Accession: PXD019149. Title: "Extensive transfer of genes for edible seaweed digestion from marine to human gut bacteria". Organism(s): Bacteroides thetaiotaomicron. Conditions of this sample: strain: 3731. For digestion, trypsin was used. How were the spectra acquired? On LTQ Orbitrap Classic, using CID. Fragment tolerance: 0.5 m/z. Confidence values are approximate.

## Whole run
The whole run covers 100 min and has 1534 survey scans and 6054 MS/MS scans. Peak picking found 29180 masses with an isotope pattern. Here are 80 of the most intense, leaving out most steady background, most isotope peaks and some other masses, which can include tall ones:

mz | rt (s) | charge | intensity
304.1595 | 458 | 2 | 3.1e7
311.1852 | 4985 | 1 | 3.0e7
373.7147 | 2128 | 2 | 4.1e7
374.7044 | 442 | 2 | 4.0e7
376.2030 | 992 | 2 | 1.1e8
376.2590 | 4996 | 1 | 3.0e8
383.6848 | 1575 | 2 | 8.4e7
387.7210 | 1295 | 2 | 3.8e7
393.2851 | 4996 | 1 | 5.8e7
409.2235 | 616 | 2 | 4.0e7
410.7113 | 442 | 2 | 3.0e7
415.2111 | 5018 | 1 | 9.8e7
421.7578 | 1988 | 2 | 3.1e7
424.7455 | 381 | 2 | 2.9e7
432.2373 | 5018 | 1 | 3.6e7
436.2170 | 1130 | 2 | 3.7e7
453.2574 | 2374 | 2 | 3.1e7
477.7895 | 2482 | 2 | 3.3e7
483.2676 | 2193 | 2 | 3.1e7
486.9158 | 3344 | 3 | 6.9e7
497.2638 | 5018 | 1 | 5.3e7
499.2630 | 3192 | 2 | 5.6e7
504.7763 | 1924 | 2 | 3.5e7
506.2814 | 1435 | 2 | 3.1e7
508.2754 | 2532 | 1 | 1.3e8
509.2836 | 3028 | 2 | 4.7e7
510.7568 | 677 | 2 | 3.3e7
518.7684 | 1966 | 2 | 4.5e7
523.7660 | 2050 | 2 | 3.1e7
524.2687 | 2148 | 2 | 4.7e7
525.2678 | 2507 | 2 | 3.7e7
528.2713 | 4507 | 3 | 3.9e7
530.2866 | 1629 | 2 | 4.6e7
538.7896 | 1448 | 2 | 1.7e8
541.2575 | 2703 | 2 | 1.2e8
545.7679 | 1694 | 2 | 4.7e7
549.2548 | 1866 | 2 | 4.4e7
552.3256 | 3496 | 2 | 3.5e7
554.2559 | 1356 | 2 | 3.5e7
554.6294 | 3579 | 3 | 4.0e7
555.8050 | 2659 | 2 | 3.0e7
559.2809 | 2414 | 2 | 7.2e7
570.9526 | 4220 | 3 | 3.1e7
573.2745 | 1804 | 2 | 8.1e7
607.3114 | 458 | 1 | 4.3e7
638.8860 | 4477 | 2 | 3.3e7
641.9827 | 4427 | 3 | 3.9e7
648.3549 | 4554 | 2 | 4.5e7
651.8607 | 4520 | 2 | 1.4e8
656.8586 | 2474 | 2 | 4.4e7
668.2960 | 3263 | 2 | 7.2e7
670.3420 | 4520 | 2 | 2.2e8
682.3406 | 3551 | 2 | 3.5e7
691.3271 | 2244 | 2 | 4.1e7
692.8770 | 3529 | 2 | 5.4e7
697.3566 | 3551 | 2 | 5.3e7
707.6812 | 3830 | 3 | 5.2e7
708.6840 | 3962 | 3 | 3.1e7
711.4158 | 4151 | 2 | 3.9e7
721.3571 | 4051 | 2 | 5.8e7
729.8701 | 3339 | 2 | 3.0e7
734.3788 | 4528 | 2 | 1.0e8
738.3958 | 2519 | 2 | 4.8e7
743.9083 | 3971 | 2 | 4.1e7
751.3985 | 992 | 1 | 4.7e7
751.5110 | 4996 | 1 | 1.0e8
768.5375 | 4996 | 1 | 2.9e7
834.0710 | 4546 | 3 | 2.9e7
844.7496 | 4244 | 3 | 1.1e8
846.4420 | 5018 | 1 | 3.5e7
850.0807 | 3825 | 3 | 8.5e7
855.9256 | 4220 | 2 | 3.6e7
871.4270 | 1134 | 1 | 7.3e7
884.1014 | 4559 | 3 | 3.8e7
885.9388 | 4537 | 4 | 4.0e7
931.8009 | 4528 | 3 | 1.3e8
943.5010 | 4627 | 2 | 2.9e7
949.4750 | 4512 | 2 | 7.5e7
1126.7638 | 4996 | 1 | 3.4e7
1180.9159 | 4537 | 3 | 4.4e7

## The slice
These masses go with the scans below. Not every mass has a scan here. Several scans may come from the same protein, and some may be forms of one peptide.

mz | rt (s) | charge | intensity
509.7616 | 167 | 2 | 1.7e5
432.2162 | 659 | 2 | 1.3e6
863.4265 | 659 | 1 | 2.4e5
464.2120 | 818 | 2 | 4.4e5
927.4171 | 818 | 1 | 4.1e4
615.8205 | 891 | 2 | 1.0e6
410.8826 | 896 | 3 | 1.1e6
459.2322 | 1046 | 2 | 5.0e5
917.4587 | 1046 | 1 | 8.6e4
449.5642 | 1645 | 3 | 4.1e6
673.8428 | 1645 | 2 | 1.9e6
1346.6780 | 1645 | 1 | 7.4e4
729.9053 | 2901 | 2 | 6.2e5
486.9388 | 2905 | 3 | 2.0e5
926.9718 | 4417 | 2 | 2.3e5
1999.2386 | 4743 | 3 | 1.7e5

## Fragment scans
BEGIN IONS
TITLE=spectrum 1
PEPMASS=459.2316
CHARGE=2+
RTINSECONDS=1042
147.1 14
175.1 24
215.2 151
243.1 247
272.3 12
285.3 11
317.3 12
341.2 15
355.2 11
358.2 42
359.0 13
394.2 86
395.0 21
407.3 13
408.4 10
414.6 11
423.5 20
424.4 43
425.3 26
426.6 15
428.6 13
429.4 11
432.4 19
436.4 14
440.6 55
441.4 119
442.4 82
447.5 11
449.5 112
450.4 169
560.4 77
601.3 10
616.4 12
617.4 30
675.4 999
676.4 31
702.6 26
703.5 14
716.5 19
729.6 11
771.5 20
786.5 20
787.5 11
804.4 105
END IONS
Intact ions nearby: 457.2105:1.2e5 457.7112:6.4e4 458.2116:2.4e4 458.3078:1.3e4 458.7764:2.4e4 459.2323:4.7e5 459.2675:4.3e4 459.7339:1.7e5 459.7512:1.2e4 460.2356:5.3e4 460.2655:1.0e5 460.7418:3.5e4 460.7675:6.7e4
Annotation: y6 = 560.4, y7 = 675.4, y8 = 804.4, b2 = 243.1, b3 = 358.2, a2 = 215.2, prec-H2O^2 = 450.4, b3 iso1 = 359.0, y7 iso1 = 676.4
Possible peptides: {"IEDGADAVK": 0.99}
Source protein: YtxH domain-containing protein (BatF92_02310, A0A0P0EWX8)

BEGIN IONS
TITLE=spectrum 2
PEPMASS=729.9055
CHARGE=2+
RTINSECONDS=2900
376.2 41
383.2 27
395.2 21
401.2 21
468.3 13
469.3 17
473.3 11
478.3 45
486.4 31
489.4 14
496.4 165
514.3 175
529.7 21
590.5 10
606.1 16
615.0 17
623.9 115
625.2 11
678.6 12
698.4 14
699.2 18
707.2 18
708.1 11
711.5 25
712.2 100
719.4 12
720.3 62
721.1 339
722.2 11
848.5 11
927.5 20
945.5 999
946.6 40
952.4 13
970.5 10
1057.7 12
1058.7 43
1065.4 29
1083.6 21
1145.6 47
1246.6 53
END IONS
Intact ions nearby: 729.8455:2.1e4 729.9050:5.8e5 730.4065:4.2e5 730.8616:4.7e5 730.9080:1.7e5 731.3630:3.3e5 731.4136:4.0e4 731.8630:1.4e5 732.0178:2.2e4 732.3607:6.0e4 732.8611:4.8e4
Annotation: y3 = 376.2, y8 = 945.5, y9 = 1058.7, y9^2 = 529.7, y10 = 1145.6, y11 = 1246.6, y11^2 = 623.9, b4 = 401.2, b5 = 514.3, b9 = 970.5, b10 = 1083.6, b4-H2O = 383.2, b5-H2O = 496.4, b10-H2O = 1065.4, a5 = 486.4, prec-H2O^2 = 721.1, y8 iso1 = 946.6
Possible peptides: {"VLTSLPEETITQK": 0.99}
Source protein: DinB family protein (GAN91_20905, A0A6I0TDG8)

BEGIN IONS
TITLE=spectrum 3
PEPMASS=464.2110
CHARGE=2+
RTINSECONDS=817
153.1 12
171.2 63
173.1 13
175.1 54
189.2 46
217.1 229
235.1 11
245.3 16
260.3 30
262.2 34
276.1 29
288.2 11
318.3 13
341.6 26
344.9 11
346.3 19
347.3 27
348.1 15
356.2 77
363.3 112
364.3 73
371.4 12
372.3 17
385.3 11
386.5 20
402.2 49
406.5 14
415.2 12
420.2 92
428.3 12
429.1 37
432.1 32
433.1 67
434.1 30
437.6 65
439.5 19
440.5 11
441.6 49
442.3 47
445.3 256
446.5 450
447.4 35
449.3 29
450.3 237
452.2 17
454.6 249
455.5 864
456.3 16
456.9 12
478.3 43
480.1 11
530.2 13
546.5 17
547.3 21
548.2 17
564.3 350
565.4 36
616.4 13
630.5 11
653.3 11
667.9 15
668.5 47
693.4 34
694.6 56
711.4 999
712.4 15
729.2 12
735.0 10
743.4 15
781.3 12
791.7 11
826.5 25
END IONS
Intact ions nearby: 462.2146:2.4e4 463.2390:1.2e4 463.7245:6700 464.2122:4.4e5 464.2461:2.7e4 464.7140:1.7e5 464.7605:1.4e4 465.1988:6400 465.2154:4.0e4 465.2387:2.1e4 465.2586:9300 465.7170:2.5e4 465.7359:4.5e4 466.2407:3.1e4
Annotation: y1 = 175.1, y2 = 276.1, y3 = 363.3, y4 = 450.3, y5 = 564.3, y6 = 711.4, y6^2 = 356.2, y7 = 826.5, b2 = 217.1, b4 = 478.3, y6-H2O = 693.4, a2 = 189.2, prec-H2O^2 = 455.5, y6 iso1 = 712.4
Possible peptides: {"TDFNSSTR": 0.99}
Source protein: Porin subfamily (BatF92_29280, A0A679HIW2)

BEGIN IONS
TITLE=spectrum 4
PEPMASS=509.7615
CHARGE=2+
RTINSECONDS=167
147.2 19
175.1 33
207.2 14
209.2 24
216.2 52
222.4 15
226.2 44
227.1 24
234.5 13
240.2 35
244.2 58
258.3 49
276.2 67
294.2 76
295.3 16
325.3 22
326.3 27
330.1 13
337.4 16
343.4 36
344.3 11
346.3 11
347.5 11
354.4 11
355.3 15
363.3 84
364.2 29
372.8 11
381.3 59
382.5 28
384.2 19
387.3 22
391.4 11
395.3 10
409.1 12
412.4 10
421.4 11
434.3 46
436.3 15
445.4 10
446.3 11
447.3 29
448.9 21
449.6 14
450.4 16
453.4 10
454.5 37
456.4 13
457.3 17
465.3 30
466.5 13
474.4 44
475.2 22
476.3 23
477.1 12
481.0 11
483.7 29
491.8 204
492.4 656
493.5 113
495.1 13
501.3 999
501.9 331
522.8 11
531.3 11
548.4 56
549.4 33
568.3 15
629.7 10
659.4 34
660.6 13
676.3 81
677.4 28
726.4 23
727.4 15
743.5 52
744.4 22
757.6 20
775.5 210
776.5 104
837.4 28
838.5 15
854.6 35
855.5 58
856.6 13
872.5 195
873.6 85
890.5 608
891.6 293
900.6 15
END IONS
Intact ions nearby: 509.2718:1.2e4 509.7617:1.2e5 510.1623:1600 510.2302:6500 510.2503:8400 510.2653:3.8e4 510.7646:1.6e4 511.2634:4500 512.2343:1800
Annotation: y2 = 276.2, y4 = 434.3, y5 = 548.4, y6 = 676.3, y7 = 775.5, y8 = 890.5, b2 = 244.2, b3 = 343.4, b7 = 743.5, b8 = 872.5, y2-H2O = 258.3, y6-NH3 = 659.4, b2-H2O = 226.2, b3-H2O = 325.3, b3-NH3 = 326.3, b7-NH3 = 726.4, b7-H2O^2 = 363.3, b8-NH3 = 855.5, a2 = 216.2, y6-NH3 iso1 = 660.6, y6 iso1 = 677.4, b7 iso1 = 744.4, y7 iso1 = 776.5, b8-NH3 iso1 = 856.6, b8 iso1 = 873.6, y8 iso1 = 891.6
Possible peptides: {"KDVQNSAEK": 0.99}
Source protein: YtxH domain-containing protein (BatF92_02310, A0A0P0EWX8)

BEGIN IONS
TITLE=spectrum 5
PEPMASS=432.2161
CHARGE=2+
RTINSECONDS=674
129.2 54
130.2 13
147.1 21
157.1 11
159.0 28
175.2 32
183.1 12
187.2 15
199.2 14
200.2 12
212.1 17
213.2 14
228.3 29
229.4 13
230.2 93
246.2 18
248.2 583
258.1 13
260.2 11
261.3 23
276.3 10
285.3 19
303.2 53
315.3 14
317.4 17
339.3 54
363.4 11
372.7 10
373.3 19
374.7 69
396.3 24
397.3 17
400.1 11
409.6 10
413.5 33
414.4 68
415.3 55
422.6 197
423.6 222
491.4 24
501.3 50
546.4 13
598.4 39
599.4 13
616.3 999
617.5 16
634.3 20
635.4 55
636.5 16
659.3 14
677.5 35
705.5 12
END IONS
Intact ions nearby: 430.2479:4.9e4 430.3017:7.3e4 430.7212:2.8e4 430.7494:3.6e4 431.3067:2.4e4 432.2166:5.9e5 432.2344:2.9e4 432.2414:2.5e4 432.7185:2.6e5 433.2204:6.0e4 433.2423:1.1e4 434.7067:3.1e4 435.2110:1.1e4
Annotation: y1 = 147.1, y2 = 248.2, y4 = 491.4, y5 = 677.5, y5^2 = 339.3, y6^2 = 374.7, b4 = 501.3, b5 = 616.3, y1-H2O = 129.2, y2-H2O = 230.2, b5-H2O = 598.4, prec-H2O^2 = 423.6, b5 iso1 = 617.5
Possible peptides: {"DAWKDTK": 0.99}
Source protein: YtxH domain-containing protein (BatF92_02310, A0A0P0EWX8)

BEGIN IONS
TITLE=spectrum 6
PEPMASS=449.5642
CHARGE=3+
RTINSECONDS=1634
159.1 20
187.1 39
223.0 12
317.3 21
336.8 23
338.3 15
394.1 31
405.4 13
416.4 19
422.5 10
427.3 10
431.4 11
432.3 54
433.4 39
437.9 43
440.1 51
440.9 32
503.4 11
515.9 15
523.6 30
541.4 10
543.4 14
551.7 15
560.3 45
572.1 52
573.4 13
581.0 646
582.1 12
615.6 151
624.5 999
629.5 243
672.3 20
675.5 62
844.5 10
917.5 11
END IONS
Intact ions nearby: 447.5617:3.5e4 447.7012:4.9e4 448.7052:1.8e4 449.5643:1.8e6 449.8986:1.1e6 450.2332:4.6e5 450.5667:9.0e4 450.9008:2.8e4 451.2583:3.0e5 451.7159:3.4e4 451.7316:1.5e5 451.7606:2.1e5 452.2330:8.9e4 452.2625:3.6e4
Annotation: y3 = 317.3, y4 = 432.3, y6 = 560.3, y7 = 675.5, y9 = 917.5, y10^2 = 523.6, y11^2 = 581.0, y12^2 = 624.5, b2 = 187.1, b6^2 = 336.8, b8 = 844.5, y11-H2O^2 = 572.1, y12-H2O^2 = 615.6
Possible peptides: {"VSDKIEDGADAVK": 0.99}
Source protein: YtxH domain-containing protein (BatF92_02310, A0A0P0EWX8)

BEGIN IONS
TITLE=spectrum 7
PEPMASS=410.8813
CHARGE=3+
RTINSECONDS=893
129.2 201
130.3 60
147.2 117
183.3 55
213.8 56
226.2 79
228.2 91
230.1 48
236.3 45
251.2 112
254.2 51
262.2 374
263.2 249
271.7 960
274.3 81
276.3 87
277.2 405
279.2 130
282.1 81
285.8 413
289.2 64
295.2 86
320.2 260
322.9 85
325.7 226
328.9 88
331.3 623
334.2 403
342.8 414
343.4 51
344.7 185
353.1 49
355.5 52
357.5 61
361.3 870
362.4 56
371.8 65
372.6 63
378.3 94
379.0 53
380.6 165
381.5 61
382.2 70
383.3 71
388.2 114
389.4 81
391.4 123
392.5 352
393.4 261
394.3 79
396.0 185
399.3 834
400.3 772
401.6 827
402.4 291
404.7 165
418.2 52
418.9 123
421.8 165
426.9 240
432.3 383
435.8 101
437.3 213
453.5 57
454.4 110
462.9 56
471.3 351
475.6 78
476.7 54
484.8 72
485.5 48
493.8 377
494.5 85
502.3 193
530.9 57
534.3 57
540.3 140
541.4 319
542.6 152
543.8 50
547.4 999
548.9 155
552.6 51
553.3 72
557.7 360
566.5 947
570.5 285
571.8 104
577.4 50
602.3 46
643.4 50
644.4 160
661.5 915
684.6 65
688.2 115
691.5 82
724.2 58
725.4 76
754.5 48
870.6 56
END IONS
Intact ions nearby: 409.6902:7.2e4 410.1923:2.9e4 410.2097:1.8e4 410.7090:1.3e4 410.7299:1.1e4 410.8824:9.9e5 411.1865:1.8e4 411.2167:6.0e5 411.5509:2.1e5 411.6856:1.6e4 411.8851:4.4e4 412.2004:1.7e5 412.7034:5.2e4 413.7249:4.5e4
Annotation: y1 = 147.2, y2 = 262.2, y3 = 361.3, y4 = 432.3, y5 = 547.4, y5^2 = 274.3, y6 = 661.5, y6^2 = 331.3, y9^2 = 502.3, y10^2 = 566.5, y10^3 = 378.3, b2 = 228.2, b4 = 471.3, b5 = 570.5, b5^2 = 285.8, b6^2 = 342.8, b8 = 870.6, b8^2 = 435.8, b9^2 = 485.5, y1-H2O = 129.2, y6-H2O = 643.4, y6-NH3 = 644.4, b7-H2O^2 = 391.4, b8-H2O^2 = 426.9, y3 iso1 = 362.4
Possible peptides: {"VKENVNDAVDK": 0.99}
Source protein: YtxH domain-containing protein (BatF92_02310, A0A0P0EWX8)

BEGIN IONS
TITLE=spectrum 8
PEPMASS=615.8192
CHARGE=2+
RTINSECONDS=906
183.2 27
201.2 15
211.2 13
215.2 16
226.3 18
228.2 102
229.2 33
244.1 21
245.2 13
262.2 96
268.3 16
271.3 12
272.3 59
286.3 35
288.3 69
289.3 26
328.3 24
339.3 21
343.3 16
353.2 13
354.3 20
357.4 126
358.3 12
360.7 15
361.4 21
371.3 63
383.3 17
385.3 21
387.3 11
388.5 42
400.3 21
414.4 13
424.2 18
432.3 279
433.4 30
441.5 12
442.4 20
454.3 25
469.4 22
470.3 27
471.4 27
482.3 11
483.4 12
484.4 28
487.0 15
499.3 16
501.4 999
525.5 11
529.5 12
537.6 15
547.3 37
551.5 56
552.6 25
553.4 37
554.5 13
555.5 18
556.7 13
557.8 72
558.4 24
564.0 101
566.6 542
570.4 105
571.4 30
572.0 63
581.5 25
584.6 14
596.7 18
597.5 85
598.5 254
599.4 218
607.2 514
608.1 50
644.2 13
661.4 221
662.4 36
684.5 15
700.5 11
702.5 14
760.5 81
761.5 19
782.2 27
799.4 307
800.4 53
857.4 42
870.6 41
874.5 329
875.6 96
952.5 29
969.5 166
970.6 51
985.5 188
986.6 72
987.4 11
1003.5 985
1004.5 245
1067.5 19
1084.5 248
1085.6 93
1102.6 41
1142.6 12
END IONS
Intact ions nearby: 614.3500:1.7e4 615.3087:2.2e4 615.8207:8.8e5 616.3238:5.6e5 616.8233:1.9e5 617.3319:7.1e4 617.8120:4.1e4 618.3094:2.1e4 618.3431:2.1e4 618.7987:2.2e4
The same neutral mass as scan 7, in a different charge state and at about the same time. Recurring here: scan 7's b4, b5, b8, y2, y4, y5, y6 and y10^2.
Annotation: y2 = 262.2, y4 = 432.3, y5 = 547.3, y6 = 661.4, y7 = 760.5, y8 = 874.5, y9 = 1003.5, y10^2 = 566.6, b2 = 228.2, b3 = 357.4, b4 = 471.4, b5 = 570.4, b7 = 799.4, b8 = 870.6, b9 = 969.5, b10 = 1084.5, y2-H2O = 244.1, y8-NH3 = 857.4, y9-H2O = 985.5, b3-H2O = 339.3, b4-NH3 = 454.3, b5-NH3 = 553.4, b9-NH3 = 952.5, prec-H2O^2 = 607.2, b3 iso1 = 358.3, y4 iso1 = 433.4, b5-NH3 iso1 = 554.5, b5 iso1 = 571.4, y6 iso1 = 662.4, y7 iso1 = 761.5, b7 iso1 = 800.4, y8 iso1 = 875.6, b9 iso1 = 970.6, y9 iso1 = 1004.5, b10 iso1 = 1085.6
Possible peptides: {"VKENVNDAVDK": 0.99}
Source protein: YtxH domain-containing protein (BatF92_02310, A0A0P0EWX8)

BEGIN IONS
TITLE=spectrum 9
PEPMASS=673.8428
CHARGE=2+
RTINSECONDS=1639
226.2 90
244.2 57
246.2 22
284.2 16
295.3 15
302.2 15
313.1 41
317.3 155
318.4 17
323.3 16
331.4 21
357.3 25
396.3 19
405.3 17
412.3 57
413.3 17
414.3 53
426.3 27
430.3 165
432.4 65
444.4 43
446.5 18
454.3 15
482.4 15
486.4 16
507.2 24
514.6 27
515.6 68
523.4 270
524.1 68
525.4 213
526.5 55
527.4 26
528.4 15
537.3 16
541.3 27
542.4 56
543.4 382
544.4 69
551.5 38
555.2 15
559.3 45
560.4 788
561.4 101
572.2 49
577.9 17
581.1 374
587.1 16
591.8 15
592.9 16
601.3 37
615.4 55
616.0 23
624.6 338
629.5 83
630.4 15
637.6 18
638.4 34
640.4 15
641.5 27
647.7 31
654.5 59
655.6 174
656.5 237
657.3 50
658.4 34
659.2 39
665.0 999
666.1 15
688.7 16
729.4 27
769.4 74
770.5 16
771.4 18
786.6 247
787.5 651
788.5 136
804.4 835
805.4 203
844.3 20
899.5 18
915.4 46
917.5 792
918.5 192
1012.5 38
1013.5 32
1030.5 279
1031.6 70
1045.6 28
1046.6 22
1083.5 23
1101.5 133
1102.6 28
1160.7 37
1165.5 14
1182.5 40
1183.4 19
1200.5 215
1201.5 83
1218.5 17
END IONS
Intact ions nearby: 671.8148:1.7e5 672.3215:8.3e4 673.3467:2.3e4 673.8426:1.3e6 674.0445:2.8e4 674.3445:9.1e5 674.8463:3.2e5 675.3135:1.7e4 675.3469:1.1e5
The same neutral mass as scan 6, in a different charge state and at about the same time. Shared peaks include scan 6's y3, y4, y6, y9, y10^2, y11^2 and y12^2.
Annotation: y2 = 246.2, y3 = 317.3, y4 = 432.4, y6 = 560.4, y8 = 804.4, y9 = 917.5, y10 = 1045.6, y10^2 = 523.4, y11 = 1160.7, y11^2 = 581.1, y12^2 = 624.6, b4 = 430.3, b5 = 543.4, b7 = 787.5, b9 = 915.4, b10 = 1030.5, b11 = 1101.5, b12 = 1200.5, y4-H2O = 414.3, b4-H2O = 412.3, b5-H2O = 525.4, b6-H2O = 654.5, b7-H2O = 769.4, b10-H2O = 1012.5, b11-H2O = 1083.5, prec-H2O^2 = 665.0, b5-H2O iso1 = 526.5, b5 iso1 = 544.4, y6 iso1 = 561.4, b7-H2O iso1 = 770.5, b7 iso1 = 788.5, y8 iso1 = 805.4, y9 iso1 = 918.5, b10 iso1 = 1031.6, y10 iso1 = 1046.6, b11 iso1 = 1102.6, b12 iso1 = 1201.5
Possible peptides: {"VSDKIEDGADAVK": 0.99}
Source protein: YtxH domain-containing protein (BatF92_02310, A0A0P0EWX8)

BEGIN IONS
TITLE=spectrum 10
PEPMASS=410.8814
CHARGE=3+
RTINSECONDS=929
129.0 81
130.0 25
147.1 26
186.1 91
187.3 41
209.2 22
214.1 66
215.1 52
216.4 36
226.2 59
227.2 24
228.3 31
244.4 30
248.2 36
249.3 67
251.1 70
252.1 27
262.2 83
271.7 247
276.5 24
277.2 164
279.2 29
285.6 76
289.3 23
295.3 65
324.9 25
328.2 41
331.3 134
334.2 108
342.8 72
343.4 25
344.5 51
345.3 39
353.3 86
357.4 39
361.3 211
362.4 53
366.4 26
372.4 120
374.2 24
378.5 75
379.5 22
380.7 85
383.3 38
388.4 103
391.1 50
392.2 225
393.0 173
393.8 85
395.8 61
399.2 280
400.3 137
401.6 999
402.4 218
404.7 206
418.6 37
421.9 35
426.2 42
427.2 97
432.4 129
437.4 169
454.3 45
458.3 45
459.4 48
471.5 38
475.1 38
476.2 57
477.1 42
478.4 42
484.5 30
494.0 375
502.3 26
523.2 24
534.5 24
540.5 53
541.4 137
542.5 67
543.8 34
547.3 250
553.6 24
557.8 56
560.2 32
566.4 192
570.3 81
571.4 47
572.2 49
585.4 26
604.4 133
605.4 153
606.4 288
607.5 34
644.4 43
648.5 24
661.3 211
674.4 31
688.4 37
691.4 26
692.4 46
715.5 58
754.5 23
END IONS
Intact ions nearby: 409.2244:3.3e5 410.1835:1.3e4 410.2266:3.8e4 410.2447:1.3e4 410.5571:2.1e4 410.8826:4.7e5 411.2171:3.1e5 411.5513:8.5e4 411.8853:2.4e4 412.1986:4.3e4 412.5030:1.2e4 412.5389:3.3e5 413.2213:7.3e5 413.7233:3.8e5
The same precursor as scan 7. Shared peaks include that scan's b5, y2, y3, y4, y5, y6, y6^2 and y10^2.
Annotation: y2 = 262.2, y3 = 361.3, y4 = 432.4, y5 = 547.3, y6 = 661.3, y6^2 = 331.3, y7^2 = 380.7, y10^2 = 566.4, b2 = 228.3, b3 = 357.4, b5 = 570.3, y3 iso1 = 362.4
Possible peptides: {"VKENVNDAVDK": 0.99}
Source protein: YtxH domain-containing protein (BatF92_02310, A0A0P0EWX8)

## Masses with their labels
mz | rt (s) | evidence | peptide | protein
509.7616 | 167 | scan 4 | KDVQNSAEK | YtxH domain-containing protein (A0A0P0EWX8)
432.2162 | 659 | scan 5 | DAWKDTK | YtxH domain-containing protein (A0A0P0EWX8)
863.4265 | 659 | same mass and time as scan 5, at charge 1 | DAWKDTK | YtxH domain-containing protein (A0A0P0EWX8)
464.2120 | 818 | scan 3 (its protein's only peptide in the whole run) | TDFNSSTR | Porin subfamily (A0A679HIW2) (rests on one peptide)
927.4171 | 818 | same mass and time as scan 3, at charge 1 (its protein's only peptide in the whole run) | TDFNSSTR | Porin subfamily (A0A679HIW2) (rests on one peptide)
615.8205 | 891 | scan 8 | VKENVNDAVDK | YtxH domain-containing protein (A0A0P0EWX8)
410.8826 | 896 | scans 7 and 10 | VKENVNDAVDK | YtxH domain-containing protein (A0A0P0EWX8)
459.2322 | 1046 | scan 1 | IEDGADAVK | YtxH domain-containing protein (A0A0P0EWX8)
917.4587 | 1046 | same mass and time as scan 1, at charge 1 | IEDGADAVK | YtxH domain-containing protein (A0A0P0EWX8)
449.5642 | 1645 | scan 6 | VSDKIEDGADAVK | YtxH domain-containing protein (A0A0P0EWX8)
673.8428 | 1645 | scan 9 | VSDKIEDGADAVK | YtxH domain-containing protein (A0A0P0EWX8)
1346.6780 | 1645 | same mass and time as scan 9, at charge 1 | VSDKIEDGADAVK | YtxH domain-containing protein (A0A0P0EWX8)
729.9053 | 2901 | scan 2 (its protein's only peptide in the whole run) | VLTSLPEETITQK | DinB family protein (A0A6I0TDG8) (rests on one peptide)
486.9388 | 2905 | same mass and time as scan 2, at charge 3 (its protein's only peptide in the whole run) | VLTSLPEETITQK | DinB family protein (A0A6I0TDG8) (rests on one peptide)
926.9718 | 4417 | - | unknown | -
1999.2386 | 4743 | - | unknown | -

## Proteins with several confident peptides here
- Scans 1, 4, 5, 6, 7, 8, 9 and 10: 5 peptides of YtxH domain-containing protein (BatF92_02310, A0A0P0EWX8). These scans cover residues 36-75 of its 96 residues.